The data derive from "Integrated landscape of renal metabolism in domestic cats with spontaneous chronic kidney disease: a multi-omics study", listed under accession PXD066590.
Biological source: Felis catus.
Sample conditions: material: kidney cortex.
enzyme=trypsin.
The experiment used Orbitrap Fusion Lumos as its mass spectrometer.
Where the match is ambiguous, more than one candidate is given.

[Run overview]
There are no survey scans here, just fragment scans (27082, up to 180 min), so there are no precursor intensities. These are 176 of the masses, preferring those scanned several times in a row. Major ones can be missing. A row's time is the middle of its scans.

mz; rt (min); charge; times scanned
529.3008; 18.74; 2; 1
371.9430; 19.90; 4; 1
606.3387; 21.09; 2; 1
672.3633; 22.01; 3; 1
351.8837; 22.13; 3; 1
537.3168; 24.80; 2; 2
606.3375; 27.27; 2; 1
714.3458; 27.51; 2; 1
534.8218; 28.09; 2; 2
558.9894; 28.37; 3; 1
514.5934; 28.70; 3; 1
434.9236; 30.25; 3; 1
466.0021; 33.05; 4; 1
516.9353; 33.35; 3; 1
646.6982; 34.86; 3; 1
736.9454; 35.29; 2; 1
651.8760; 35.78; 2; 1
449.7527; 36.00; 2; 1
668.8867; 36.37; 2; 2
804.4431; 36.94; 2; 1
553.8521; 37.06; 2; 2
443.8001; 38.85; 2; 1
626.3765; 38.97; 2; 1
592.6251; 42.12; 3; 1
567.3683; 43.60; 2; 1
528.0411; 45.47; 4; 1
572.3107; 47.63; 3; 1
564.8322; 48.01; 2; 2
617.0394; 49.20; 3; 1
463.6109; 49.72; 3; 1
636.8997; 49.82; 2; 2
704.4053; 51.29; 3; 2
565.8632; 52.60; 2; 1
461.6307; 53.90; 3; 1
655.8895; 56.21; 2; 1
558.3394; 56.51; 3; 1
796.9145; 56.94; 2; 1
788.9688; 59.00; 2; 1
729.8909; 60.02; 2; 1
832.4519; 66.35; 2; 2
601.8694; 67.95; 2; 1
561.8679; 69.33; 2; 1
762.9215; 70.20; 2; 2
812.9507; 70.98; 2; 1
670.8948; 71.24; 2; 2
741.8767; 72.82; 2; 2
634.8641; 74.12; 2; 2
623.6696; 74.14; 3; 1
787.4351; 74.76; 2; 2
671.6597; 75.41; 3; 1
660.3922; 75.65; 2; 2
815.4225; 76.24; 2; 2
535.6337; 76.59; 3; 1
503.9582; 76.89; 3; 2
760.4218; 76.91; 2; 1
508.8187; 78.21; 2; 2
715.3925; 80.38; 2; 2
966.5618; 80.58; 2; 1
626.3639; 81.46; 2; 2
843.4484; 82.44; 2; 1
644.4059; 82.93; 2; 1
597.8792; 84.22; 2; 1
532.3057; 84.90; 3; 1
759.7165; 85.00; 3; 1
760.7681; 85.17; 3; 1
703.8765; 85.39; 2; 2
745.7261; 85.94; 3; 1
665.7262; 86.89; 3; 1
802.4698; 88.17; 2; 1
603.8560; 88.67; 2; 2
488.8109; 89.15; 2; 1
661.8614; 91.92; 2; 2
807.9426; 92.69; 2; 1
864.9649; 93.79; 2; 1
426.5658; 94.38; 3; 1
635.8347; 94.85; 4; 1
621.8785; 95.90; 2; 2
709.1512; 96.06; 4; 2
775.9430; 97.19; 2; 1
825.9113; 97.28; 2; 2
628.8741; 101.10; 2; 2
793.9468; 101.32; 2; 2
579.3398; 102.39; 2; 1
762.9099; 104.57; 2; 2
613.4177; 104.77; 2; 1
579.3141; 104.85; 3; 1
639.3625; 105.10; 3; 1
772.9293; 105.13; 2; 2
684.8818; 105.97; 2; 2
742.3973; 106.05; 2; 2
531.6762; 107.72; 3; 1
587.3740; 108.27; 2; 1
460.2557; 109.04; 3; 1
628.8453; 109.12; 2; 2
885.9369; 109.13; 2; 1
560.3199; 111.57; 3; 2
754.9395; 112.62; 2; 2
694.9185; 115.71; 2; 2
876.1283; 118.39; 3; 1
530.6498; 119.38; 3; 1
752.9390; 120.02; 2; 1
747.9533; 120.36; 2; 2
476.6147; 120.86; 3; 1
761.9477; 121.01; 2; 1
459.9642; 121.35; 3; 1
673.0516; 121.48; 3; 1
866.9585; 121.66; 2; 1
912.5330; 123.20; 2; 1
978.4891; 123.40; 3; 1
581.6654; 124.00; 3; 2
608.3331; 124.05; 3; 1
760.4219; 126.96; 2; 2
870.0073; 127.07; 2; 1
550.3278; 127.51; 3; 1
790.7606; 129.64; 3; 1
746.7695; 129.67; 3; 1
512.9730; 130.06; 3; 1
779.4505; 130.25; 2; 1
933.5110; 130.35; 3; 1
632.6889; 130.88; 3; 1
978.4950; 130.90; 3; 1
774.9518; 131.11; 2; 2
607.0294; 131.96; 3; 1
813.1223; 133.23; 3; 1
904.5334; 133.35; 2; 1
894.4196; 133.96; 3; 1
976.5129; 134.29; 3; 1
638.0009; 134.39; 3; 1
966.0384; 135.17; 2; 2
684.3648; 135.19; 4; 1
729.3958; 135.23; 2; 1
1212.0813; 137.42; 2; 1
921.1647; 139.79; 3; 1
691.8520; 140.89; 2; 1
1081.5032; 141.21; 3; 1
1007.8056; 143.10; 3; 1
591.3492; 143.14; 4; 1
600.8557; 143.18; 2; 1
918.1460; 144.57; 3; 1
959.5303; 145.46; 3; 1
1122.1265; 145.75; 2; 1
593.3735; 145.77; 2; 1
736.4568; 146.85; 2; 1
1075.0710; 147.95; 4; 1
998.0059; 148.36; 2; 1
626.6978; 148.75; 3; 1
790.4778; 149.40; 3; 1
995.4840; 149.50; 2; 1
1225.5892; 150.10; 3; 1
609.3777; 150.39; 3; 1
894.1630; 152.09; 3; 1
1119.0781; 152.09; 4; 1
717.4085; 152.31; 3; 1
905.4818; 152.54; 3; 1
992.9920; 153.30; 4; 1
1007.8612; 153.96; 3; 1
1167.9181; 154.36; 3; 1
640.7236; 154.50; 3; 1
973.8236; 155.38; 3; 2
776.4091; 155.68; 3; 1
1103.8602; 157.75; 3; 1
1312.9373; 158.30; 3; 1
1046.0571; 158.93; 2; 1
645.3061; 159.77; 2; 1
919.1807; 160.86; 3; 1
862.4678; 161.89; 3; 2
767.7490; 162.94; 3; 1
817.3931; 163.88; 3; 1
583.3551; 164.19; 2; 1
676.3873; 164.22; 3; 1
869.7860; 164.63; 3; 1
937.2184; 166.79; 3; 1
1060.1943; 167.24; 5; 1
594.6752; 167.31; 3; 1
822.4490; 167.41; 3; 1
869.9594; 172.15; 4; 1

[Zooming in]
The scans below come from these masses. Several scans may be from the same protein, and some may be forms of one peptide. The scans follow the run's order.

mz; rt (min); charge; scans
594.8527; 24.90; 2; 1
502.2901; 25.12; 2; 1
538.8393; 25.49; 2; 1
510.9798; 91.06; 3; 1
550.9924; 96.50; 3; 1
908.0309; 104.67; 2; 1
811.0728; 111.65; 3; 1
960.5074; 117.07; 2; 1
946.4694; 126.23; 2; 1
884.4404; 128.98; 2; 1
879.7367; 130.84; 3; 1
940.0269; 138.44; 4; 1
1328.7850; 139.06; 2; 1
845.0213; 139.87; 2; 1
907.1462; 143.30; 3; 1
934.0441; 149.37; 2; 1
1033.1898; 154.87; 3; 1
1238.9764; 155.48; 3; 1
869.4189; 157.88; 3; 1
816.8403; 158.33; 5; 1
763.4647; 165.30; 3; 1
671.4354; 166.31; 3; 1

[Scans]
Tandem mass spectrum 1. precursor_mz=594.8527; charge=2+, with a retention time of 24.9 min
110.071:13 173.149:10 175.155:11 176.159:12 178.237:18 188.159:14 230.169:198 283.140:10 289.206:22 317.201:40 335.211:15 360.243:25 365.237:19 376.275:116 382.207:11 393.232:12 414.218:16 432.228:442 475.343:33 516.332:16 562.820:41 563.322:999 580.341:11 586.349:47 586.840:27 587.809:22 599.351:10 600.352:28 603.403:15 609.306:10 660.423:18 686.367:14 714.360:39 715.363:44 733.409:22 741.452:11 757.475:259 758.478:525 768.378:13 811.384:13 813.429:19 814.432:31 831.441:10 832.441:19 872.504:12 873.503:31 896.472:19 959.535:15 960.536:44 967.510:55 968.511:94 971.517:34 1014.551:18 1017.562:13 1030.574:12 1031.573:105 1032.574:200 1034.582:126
Best candidate: [TMT6plex]-SDPGQVK[TMT6plex]
Estimated probability: 99%
Protein: Aldo-keto reductase family 1 member A1 (AKR1A1, A0ABI8A0B5)
Labelled peaks:
ion	m/z
b2	432.228
y5	757.475
tag ion	230.169
y1	376.275
b1	317.201
b5	714.360
y2	475.343
a1	289.206
b6	813.429
y4	660.423
b2-H2O	414.218
y3	603.403
a5	686.367
y6	872.504
internal-PGQV	382.207
internal-PGQ	283.140

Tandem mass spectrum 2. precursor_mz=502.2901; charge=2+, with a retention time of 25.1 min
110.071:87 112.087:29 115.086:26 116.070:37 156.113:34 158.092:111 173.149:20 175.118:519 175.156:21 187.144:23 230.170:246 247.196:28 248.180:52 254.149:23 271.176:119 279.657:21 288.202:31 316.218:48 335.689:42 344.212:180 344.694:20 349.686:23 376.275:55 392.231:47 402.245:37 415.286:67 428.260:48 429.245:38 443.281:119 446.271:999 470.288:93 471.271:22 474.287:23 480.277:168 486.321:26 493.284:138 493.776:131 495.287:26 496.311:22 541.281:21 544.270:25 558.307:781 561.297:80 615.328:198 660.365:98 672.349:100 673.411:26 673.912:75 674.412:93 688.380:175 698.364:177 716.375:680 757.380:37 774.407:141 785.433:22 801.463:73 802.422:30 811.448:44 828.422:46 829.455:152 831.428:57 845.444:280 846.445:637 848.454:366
Best candidate: [TMT6plex]-NVDGTIR
Estimated probability: 99%
Protein: Aldo-keto reductase family 1 member A1 (AKR1A1, A0ABI8A0B5)
Labelled peaks:
ion	m/z
y4	446.271
b3	558.307
b5	716.375
y1	175.118
tag ion	230.170
b4	615.328
b1	344.212
b5-H2O	698.364
a5	688.380
b6	829.455
precursor-H2O++	493.284
precursor-NH3++	493.776
y2-NH3	271.176
b2	443.281
y1-NH3	158.092
y6	660.365
y5	561.297
a6	801.463
a2	415.286
y4-H2O	428.260
a1	316.218
b6-H2O	811.448
y4-NH3	429.245
y2	288.202
immonium R-NH3	112.087
y5-NH3	544.270
b3-NH3	541.281

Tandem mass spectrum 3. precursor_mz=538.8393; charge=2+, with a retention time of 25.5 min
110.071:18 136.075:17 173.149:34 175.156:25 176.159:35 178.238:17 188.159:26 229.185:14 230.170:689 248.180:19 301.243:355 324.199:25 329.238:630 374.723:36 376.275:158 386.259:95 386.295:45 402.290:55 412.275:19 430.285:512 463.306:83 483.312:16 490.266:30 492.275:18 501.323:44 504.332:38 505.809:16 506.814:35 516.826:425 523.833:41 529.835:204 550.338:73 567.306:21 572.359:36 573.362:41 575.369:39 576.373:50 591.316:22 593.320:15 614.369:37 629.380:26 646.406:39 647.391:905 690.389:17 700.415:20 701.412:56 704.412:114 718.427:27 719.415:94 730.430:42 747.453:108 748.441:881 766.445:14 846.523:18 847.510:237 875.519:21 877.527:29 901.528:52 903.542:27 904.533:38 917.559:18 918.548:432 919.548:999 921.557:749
Best candidate: unidentified

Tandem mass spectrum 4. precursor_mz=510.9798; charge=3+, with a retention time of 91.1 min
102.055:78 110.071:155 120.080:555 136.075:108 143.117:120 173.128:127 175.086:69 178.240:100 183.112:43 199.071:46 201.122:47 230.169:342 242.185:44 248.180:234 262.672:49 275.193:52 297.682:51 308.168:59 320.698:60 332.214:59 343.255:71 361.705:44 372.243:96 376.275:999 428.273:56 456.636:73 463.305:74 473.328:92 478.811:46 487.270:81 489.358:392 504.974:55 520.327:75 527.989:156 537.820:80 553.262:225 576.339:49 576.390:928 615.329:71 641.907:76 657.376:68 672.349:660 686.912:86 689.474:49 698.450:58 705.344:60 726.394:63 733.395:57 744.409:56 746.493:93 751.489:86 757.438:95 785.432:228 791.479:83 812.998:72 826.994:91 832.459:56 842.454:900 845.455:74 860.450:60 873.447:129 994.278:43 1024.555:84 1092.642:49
Best candidate: [TMT6plex]-QEAGGLGISIK[TMT6plex]
Estimated probability: 99%
Protein: Syntrophin beta 2 (SNTB2, A0ABI7WBV6)
Labelled peaks:
ion	m/z
y1	376.275
y3	576.390
b7	842.454
b5	672.349
y2	489.358
tag ion	230.169
b6	785.432
internal-IS-CO	173.128
a6	757.438
y5	746.493
b9-H2O	1024.555
b2	487.270
immonium E	102.055
b4	615.329
precursor-H2O+++	504.974
y4	689.474
internal-IS	201.122
internal-IS-H2O	183.112

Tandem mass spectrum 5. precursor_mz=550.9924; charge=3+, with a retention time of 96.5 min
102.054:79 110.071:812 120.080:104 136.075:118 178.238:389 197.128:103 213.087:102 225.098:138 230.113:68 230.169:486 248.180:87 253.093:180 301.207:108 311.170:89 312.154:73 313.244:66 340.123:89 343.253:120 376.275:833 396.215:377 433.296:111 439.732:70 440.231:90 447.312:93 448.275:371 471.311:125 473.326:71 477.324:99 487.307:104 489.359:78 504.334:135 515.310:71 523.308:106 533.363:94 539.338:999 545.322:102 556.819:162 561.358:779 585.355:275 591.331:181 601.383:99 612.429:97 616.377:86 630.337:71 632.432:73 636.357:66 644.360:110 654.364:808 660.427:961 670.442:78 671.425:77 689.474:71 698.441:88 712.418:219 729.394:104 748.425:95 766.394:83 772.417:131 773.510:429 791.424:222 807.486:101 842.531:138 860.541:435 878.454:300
Best candidate: [TMT6plex]-AFIVLSHDYK[TMT6plex]
Estimated probability: 99%
Protein: medium-chain acyl-CoA ligase (ACSM3, A0ABI7Z0V5)
Labelled peaks:
ion	m/z
y2	539.338
b4	660.427
y1	376.275
immonium H	110.071
y3	654.364
b3	561.358
tag ion	230.169
b6	860.541
b5	773.510
y4++	396.215
b2	448.275
y5	878.454
y4	791.424
internal-HD	253.093
b8++	556.819
b6-H2O	842.531
internal-SH	225.098
immonium Y	136.075
b1	301.207
immonium F	120.080
a3	533.363
internal-SHD	340.123
a4	632.432
y5++	439.732
y3-H2O	636.357

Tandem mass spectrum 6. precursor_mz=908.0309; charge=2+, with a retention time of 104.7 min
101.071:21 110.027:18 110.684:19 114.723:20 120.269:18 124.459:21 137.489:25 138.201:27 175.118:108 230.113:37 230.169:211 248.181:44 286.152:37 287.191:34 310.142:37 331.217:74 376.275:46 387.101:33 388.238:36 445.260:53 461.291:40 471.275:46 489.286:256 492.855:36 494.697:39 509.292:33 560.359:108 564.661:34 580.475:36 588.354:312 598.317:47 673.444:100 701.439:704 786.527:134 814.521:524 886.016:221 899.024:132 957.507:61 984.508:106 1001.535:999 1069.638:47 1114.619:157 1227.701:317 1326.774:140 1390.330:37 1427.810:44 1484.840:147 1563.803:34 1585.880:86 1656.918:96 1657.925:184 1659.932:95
Best candidate: [TMT6plex]-TGTVLIPGTTQLTQR
Estimated probability: 99%
Protein: medium-chain acyl-CoA ligase (ACSM3, A0ABI7Z0V5)
Labelled peaks:
ion	m/z
y9	1001.535
b5	701.439
b6	814.521
y11	1227.701
b4	588.354
b3	489.286
tag ion	230.169
y10	1114.619
y14	1484.840
y12	1326.774
a6	786.527
precursor-H2O++	899.024
a4	560.359
y1	175.118
y9-NH3	984.508
a5	673.444
b1	331.217
internal-PGTTQL	598.317
b9	1069.638
b3-H2O	471.275
y13	1427.810
a3	461.291
y2-NH3	286.152
internal-TQ	230.113
b2	388.238
immonium Q	101.071

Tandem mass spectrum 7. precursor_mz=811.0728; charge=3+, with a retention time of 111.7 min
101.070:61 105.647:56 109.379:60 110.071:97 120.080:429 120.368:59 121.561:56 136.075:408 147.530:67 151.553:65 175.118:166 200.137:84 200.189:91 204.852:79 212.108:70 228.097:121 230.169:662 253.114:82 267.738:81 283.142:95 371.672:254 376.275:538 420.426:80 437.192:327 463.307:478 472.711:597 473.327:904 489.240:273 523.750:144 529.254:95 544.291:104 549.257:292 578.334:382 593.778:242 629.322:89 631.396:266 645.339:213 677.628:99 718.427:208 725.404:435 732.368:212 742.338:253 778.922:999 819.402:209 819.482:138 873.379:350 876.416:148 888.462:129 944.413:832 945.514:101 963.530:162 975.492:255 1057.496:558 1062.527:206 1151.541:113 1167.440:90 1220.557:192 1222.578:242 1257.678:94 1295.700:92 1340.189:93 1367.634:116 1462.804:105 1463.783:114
Best candidate: [TMT6plex]-HDEMMAIYFTSGTSGTPK[TMT6plex]
Estimated probability: 99%
Protein: medium-chain acyl-CoA ligase (ACSM3, A0ABI7Z0V5)
Labelled peaks:
ion	m/z
y2	473.327
b6	944.413
tag ion	230.169
b6++	472.711
b7	1057.496
y1	376.275
immonium F	120.080
immonium Y	136.075
b5	873.379
b5++	437.192
y4	631.396
b4++	371.672
b4	742.338
y5	718.427
b8	1220.557
y8	963.530
y6	819.482
b9	1367.634
y8-H2O	945.514
immonium H	110.071
b7++	529.254

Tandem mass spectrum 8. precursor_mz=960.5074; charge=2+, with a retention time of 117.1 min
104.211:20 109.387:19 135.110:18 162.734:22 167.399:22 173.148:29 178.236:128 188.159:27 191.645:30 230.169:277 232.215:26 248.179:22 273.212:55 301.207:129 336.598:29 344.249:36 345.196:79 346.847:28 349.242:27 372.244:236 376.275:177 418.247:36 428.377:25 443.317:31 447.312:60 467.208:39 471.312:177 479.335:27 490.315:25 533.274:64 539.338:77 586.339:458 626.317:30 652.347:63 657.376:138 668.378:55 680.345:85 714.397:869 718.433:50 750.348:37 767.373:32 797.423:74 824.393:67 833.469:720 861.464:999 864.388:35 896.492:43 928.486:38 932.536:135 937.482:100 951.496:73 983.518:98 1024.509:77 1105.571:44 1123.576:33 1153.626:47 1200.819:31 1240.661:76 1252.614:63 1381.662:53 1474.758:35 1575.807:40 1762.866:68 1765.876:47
Best candidate: [TMT6plex]-DTSFSGLSVEEYK[TMT6plex]
Estimated probability: 99%
Protein: Mitochondrial nucleoid factor 1 (UQCC2, A0ABI7YS05)
Labelled peaks:
ion	m/z
tag ion	230.169
y1	376.275
b7	937.482
y6	983.518
b4	680.345
b1	345.196
b8	1024.509
y2	539.338
y9	1240.661
y4	797.423
precursor-H2O++	951.496
b6	824.393
b3	533.274
a4	652.347
b10	1252.614
y3	668.378
b11	1381.662
y8	1153.626
b9-H2O	1105.571
y5	896.492
y12	1575.807
a2	418.247
y11	1474.758
b9	1123.576
b5	767.373

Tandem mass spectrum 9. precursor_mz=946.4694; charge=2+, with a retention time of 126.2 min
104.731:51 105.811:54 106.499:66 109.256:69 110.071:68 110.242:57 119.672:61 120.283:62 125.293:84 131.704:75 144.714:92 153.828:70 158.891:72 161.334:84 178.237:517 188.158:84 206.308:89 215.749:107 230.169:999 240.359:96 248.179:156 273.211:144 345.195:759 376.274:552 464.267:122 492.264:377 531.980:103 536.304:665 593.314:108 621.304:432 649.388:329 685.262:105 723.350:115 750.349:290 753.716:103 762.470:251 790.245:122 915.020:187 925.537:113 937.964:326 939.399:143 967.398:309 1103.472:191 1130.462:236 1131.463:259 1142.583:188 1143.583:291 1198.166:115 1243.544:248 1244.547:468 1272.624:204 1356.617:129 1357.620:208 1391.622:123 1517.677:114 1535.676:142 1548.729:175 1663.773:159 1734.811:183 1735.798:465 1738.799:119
Best candidate: [TMT6plex]-DFEEGC[Carbamidomethyl]YLLC[Carbamidomethyl]K[TMT6plex]
Estimated probability: 99%
Protein: Dihydroxyacetone phosphate acyltransferase (GNPAT, A0ABI7XL19)
Labelled peaks:
ion	m/z
tag ion	230.169
b1	345.195
y2	536.304
y1	376.274
b3	621.304
b2	492.264
y3	649.388
b6	967.398
b4	750.349
b7 M+1	1131.463
y4	762.470
b8	1243.544
b7	1130.462
b9 M+1	1357.620
y7	1142.583
a6	939.399
b9	1356.617
a2	464.267
y5	925.537
a3	593.314

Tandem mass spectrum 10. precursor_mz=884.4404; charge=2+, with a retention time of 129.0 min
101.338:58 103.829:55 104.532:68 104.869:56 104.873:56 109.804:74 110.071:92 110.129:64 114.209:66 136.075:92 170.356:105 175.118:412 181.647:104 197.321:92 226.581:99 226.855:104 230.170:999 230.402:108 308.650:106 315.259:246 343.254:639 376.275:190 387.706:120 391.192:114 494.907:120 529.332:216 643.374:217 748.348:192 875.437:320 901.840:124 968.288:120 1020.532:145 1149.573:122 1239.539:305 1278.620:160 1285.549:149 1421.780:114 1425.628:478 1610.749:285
Best candidate: [TMT6plex]-LWNFTEEEVSER
Estimated probability: 99%
Protein: Protein odr-4 homolog (ODR4, A0ABI7WAN0)
Labelled peaks:
ion	m/z
tag ion	230.170
b1	343.254
y11	1425.628
y1	175.118
precursor-H2O++	875.437
y10	1239.539
a1	315.259
b3	643.374
b2	529.332
y6	748.348
b8	1278.620
b6	1020.532
b7	1149.573
y3	391.192

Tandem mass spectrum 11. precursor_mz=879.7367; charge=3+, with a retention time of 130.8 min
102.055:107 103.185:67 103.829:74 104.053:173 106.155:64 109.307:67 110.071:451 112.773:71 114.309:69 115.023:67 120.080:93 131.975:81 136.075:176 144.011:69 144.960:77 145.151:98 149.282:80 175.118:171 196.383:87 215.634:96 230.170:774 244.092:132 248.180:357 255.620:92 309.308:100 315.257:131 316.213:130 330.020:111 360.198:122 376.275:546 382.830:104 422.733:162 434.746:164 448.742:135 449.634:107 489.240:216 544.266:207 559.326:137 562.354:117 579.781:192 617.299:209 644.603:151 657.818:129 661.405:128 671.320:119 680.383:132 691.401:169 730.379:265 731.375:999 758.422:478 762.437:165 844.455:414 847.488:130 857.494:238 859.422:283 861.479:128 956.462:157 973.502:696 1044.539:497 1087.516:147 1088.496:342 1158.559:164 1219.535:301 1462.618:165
Best candidate: [TMT6plex]-ETVGDLEAMNEMNDELQENAR
Estimated probability: 99%
Protein: Dynactin subunit 1 (DCTN1, A0ABI7YC85)
Labelled peaks:
ion	m/z
b5	731.375
tag ion	230.170
b7	973.502
b8	1044.539
b6	844.455
y9	1088.496
y10	1219.535
y7	859.422
y6	730.379
y4	489.240
y5	617.299
immonium M	104.053
y1	175.118
y12	1462.618
b3	559.326
y3	360.198
immonium E	102.055

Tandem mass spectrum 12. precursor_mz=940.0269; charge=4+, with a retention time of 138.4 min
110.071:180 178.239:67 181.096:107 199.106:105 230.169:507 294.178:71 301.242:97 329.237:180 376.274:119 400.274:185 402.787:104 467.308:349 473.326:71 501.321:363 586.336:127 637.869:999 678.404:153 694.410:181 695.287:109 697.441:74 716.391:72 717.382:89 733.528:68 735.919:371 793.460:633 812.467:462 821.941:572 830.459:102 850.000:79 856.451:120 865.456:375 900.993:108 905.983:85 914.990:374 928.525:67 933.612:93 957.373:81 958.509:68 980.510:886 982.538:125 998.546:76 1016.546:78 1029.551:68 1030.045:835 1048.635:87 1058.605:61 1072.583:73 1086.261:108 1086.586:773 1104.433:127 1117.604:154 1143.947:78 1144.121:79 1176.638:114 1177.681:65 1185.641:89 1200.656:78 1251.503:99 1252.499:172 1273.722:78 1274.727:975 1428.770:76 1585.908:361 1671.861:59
Best candidate: [TMT6plex]-VATPVDWK[TMT6plex]DGDSVMVLPTIPEDEAK[TMT6plex]K[TMT6plex]
Estimated probability: 99%
Protein: Peroxiredoxin-6 (PRDX6, A0ABI7WE97)
Labelled peaks:
ion	m/z
y7++	637.869
y7	1274.727
b14++	980.510
b15++	1030.045
b16++	1086.586
y10++	793.460
b11++	821.941
tag ion	230.169
b6	812.467
b12++	865.456
b13++	914.990
b9++	735.919
b3	501.321
y10	1585.908
y4++	467.308
b2	400.274
y8++	694.410
b1	329.237
b8++	678.404
y20+++	982.538
b12-H2O++	856.451
y1	376.274
b18-H2O++	1176.638
y23+++	1086.261
internal-TP-H2O	181.096
internal-TP	199.106
y3++	402.787
a1	301.242
y4	933.612
b18++	1185.641
y5	1048.635
b13-H2O++	905.983
y17++	1144.121
y11++	850.000
b7	998.546
b5	697.441
internal-WK[TMT6plex]DG	716.391
a3	473.326
y2	733.528
y6	1177.681

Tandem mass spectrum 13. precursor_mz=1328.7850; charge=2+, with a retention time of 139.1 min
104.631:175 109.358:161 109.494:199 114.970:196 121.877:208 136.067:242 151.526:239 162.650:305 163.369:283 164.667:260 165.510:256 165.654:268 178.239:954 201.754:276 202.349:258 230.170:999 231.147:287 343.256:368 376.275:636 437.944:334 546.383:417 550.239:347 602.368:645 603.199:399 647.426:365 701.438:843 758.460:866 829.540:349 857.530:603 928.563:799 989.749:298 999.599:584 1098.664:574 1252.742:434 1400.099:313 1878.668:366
Best candidate: [TMT6plex]-LTGTVGVAAVTAGPGLTNTVTAVK[TMT6plex]
Estimated probability: 90%
Protein: 2-hydroxyacyl-CoA lyase 2 (ILVBL, A0ABI7ZVR3)
Labelled peaks:
ion	m/z
tag ion	230.170
b6	758.460
b5	701.438
b8	928.563
b4	602.368
y1	376.275
b7	857.530
b9	999.599
b10	1098.664
b12-H2O	1252.742
y3	546.383
b1	343.256
y4	647.426
y6-H2O	829.540

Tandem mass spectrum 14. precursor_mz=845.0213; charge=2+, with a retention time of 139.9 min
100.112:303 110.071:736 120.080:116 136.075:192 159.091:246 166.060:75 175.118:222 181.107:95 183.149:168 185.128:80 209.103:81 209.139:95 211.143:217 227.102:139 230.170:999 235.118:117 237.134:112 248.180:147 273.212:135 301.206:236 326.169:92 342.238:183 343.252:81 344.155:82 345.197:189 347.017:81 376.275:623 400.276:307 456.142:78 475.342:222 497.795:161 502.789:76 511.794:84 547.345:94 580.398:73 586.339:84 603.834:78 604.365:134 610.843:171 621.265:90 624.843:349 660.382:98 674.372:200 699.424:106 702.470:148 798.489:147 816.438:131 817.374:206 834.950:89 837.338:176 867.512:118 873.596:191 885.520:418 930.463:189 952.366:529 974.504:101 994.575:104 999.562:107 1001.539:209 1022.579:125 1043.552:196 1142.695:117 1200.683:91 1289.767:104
Best candidate: no reliable match

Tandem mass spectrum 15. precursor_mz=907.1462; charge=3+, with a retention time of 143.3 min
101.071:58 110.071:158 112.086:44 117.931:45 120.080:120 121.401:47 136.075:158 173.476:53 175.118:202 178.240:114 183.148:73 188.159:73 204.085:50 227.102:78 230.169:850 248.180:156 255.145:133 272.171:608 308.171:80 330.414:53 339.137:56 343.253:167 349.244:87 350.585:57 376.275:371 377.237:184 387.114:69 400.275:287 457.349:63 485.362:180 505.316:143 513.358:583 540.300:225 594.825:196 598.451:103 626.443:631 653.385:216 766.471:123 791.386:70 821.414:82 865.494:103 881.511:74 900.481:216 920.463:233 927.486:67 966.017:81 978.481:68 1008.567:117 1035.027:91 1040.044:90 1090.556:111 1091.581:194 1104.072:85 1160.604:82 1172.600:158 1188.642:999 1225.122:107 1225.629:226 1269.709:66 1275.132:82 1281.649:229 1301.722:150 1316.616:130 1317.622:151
Best candidate: [TMT6plex]-FYILNQAPARPSPDMFQLEPR
Estimated probability: 99%
Protein: Cadherin domain-containing protein (CDH16, A0ABI7W4K3)
Labelled peaks:
ion	m/z
tag ion	230.169
y2	272.171
y7	920.463
b2	540.300
b3	653.385
b14++	900.481
y1	175.118
b1	377.237
immonium Y	136.075
y11 M+1	1317.622
y2-NH3	255.145
y11	1316.616
b4	766.471
immonium F	120.080
b6	1008.567
y19++	1090.556
a1	349.244
immonium Q	101.071
immonium R-NH3	112.086

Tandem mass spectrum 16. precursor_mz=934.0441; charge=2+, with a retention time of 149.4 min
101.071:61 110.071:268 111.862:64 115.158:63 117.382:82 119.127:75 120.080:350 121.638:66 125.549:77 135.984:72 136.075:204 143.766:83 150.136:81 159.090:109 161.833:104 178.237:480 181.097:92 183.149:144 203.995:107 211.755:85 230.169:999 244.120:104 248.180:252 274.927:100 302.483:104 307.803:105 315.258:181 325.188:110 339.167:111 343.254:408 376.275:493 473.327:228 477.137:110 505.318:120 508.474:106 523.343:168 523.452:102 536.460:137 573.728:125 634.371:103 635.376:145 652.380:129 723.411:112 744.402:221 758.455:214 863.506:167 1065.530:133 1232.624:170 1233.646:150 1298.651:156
Best candidate: [TMT6plex]-LILSTDTLEEFK[TMT6plex]
Estimated probability: 90%
Protein: Mitochondrial nucleoid factor 1 (UQCC2, A0ABI7YS05)
Labelled peaks:
ion	m/z
tag ion	230.169
y1	376.275
b1	343.254
immonium F	120.080
a1	315.258
y2	523.343
y3	652.380
y3-H2O	634.371

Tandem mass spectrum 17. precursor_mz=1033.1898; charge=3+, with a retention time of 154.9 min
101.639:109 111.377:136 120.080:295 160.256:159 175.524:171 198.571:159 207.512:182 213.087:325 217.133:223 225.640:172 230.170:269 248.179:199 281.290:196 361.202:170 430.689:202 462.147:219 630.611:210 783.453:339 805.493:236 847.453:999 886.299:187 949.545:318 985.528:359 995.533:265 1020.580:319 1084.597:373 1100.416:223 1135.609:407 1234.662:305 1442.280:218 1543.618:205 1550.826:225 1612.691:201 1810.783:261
Best candidate: [TMT6plex]-M[Oxidation]VLSGNPDMTAEGPFAVDAGSGFLLVTR
Estimated probability: 60%
Protein: Cadherin domain-containing protein (CDH16, A0ABI7W4K3), if the peptide is right
Labelled peaks:
ion	m/z
b6	847.453
y11	1135.609
b6-CH4SO	783.453
y10	1020.580
y9	949.545
immonium F	120.080
tag ion	230.170
b8-CH4SO	995.533
y7	805.493

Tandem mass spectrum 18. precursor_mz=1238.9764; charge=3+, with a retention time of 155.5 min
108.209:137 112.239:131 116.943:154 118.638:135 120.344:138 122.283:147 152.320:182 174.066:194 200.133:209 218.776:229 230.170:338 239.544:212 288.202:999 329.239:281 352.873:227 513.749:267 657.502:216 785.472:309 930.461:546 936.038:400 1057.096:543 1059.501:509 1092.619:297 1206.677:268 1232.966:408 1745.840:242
Best candidate: [TMT6plex]-VQLSQGTRPGIPFLFLEALDEDEPGTANSDLR
Estimated probability: 90%
Protein: Cadherin domain-containing protein (CDH16, A0ABI7W4K3)
Labelled peaks:
ion	m/z
y2	288.202
y9	930.461
b17++	1057.096
y10	1059.501
precursor-H2O+++	1232.966
b15++	936.038
tag ion	230.170
b5	785.472
b18++	1092.619
b1	329.239
b20++	1206.677

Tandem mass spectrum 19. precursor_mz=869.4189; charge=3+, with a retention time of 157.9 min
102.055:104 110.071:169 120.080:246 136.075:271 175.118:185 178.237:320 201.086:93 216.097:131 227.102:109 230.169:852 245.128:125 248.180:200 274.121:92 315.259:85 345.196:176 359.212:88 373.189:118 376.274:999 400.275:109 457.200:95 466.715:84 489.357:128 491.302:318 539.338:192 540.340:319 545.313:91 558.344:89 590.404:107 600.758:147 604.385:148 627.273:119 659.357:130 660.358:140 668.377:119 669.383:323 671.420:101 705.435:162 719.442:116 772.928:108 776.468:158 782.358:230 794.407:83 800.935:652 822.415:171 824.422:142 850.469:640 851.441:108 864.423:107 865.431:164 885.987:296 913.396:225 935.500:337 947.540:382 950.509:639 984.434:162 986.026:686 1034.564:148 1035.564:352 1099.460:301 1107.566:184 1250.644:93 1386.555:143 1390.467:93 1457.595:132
Best candidate: [TMT6plex]-YMEEMADTADAIEMATLDK[TMT6plex]
Estimated probability: 99%
Protein: Dynactin subunit 1 (DCTN1, A0ABI7YC85)
Labelled peaks:
ion	m/z
y1	376.274
tag ion	230.169
y2	491.302
b7	1099.460
immonium Y	136.075
b4	782.358
b5	913.396
y4	705.435
b6	984.434
y5	776.468
y3	604.385
b11	1457.595
immonium E	102.055

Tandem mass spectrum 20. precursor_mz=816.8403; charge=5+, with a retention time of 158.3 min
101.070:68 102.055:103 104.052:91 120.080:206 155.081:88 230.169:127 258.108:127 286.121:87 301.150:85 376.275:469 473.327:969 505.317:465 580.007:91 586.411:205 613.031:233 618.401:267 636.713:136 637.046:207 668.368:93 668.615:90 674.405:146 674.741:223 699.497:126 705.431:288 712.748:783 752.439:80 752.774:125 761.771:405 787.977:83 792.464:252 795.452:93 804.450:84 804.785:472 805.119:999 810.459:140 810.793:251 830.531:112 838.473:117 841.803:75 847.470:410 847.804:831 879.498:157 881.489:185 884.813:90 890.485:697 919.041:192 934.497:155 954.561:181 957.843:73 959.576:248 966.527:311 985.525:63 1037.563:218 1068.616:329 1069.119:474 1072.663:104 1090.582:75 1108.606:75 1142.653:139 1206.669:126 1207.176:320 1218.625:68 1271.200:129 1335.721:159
Best candidate: [TMT6plex]-DIK[TMT6plex]EK[TMT6plex]LC[Carbamidomethyl]YVALDFEQEMATAASSSSLEK[TMT6plex]
Estimated probability: 99%
Protein: Actin, cytoplasmic 1 (ACTB, A0ABI7WIJ4)
Labelled peaks:
ion	m/z
b14+++ M+1	805.119
b15+++ M+1	847.804
b12+++	712.748
b16+++	890.485
b12++ M+1	1069.119
b14+++	804.785
y1	376.275
y2	505.317
b15+++	847.470
b13+++	761.771
b12++	1068.616
b14++ M+1	1207.176
y7	966.527
y4	705.431
y3	618.401
y5	792.464
b9+++	613.031
b11+++ M+1	674.741
y8	1037.563
b10+++ M+1	637.046
immonium F	120.080
b9++	919.041
b10++	954.561
y6	879.498
b11+++	674.405
b10+++	636.713
tag ion	230.169
internal-EQ	258.108
b14++	1206.669
immonium E	102.055
b8+++	580.007
immonium M	104.052
b7++	787.977
y9	1108.606
y9-H2O	1090.582
b18+++	957.843
immonium Q	101.070

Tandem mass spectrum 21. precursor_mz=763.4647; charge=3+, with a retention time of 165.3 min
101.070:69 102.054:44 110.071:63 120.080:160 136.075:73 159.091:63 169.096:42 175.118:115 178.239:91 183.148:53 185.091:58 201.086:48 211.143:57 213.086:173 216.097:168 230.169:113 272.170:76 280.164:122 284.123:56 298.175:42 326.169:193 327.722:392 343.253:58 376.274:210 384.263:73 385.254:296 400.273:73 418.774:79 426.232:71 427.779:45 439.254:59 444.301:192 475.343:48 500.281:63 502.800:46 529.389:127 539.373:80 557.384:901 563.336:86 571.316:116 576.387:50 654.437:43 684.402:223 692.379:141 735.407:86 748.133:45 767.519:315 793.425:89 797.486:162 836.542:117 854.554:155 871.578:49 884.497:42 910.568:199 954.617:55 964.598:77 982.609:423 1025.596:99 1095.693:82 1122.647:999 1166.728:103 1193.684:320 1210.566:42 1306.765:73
Best candidate: [TMT6plex]-LTIPISQIAPDLILADLPR
Estimated probability: 99%
Protein: non-specific serine/threonine protein kinase (LRRK2, A0ABI7Z8W9)
Labelled peaks:
ion	m/z
y10	1122.647
b3	557.384
b7	982.609
y11	1193.684
b5	767.519
y3	385.254
y6	684.402
y8	910.568
internal-PDL	326.169
b2	444.301
internal-PD	213.086
internal-SQ	216.097
y7	797.486
b6	854.554
a3	529.389
internal-PIS-H2O	280.164
b6-H2O	836.542
y5	571.316
y1	175.118
tag ion	230.169
b9	1166.728
y9	1025.596
b8	1095.693
b3-H2O	539.373
b7-H2O	964.598
y2	272.170
y12	1306.765
internal-PISQ	426.232
immonium Q	101.070
y4	500.281
internal-PDLI	439.254
b1	343.253
internal-PD-CO	185.091
internal-IP	211.143
internal-APD	284.123
a7	954.617
internal-IP-CO	183.148
b4	654.437
internal-AP	169.096
internal-PIS	298.175

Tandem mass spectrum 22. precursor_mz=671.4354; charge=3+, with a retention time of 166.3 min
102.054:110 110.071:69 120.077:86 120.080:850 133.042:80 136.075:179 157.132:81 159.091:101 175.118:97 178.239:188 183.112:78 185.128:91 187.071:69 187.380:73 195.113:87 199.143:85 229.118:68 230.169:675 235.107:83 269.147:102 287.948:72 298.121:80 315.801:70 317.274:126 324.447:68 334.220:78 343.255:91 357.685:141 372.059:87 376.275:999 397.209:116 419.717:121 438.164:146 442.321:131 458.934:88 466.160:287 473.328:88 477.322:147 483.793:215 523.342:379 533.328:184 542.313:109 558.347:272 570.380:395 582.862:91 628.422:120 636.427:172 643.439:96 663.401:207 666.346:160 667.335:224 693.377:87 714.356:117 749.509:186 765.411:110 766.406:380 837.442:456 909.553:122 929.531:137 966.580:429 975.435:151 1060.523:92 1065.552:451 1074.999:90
Best candidate: [TMT6plex]-VLQPLEGVVVIIFK[TMT6plex]
Estimated probability: 99%
Protein: CD166 antigen (ALCAM, A0ABI7X3W5)
Labelled peaks:
ion	m/z
y1	376.275
immonium F	120.080
tag ion	230.169
b7	966.580
b3	570.380
y2	523.342
y4	749.509
y3	636.427
b2	442.321
b6	909.553
internal-PLEG	397.209
immonium E	102.054

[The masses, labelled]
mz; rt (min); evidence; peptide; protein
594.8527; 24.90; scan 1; [TMT6plex]-SDPGQVK[TMT6plex]; AKR1A1
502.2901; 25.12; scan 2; [TMT6plex]-NVDGTIR; AKR1A1
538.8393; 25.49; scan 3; unlabelled; -
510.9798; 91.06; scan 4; [TMT6plex]-QEAGGLGISIK[TMT6plex]; SNTB2
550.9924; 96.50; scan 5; [TMT6plex]-AFIVLSHDYK[TMT6plex]; ACSM3
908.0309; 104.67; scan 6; [TMT6plex]-TGTVLIPGTTQLTQR; ACSM3
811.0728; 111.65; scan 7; [TMT6plex]-HDEMMAIYFTSGTSGTPK[TMT6plex]; ACSM3
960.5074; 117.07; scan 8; [TMT6plex]-DTSFSGLSVEEYK[TMT6plex]; UQCC2
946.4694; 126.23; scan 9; [TMT6plex]-DFEEGC[Carbamidomethyl]YLLC[Carbamidomethyl]K[TMT6plex]; GNPAT
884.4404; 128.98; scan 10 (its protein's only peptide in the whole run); [TMT6plex]-LWNFTEEEVSER; ODR4 (rests on one peptide)
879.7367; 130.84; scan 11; [TMT6plex]-ETVGDLEAMNEMNDELQENAR; DCTN1
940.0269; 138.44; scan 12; [TMT6plex]-VATPVDWK[TMT6plex]DGDSVMVLPTIPEDEAK[TMT6plex]K[TMT6plex]; PRDX6
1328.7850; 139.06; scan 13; [TMT6plex]-LTGTVGVAAVTAGPGLTNTVTAVK[TMT6plex]; ILVBL
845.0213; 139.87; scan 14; unlabelled; -
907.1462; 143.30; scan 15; [TMT6plex]-FYILNQAPARPSPDMFQLEPR; CDH16
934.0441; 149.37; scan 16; [TMT6plex]-LILSTDTLEEFK[TMT6plex]; UQCC2
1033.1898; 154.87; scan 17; [TMT6plex]-M[Oxidation]VLSGNPDMTAEGPFAVDAGSGFLLVTR (uncertain); CDH16, if the peptide is right
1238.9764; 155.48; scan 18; [TMT6plex]-VQLSQGTRPGIPFLFLEALDEDEPGTANSDLR; CDH16
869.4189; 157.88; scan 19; [TMT6plex]-YMEEMADTADAIEMATLDK[TMT6plex]; DCTN1
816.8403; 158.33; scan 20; [TMT6plex]-DIK[TMT6plex]EK[TMT6plex]LC[Carbamidomethyl]YVALDFEQEMATAASSSSLEK[TMT6plex]; ACTB
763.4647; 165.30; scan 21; [TMT6plex]-LTIPISQIAPDLILADLPR; LRRK2
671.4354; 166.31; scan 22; [TMT6plex]-VLQPLEGVVVIIFK[TMT6plex]; ALCAM

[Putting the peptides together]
- Scans 1 and 2: 2 peptides of Aldo-keto reductase family 1 member A1 (AKR1A1, A0ABI8A0B5). These scans cover residues 24-30 and 128-134 of its 325 residues.
- Scans 5, 6 and 7: 3 peptides of medium-chain acyl-CoA ligase (ACSM3, A0ABI7Z0V5). These scans cover residues 143-157, 226-243 and 522-531 of its 586 residues.
- Scans 8 and 16: 2 peptides of Mitochondrial nucleoid factor 1 (UQCC2, A0ABI7YS05). These scans cover residues 77-101 of its 136 residues.
- Scans 11 and 19: 2 peptides of Dynactin subunit 1 (DCTN1, A0ABI7YC85). These scans cover residues 293-311 and 459-479 of its 1279 residues.
- Scans 15 and 18: 2 peptides of Cadherin domain-containing protein (CDH16, A0ABI7W4K3). These scans cover residues 133-185 of its 829 residues. Scan 17 may belong here too.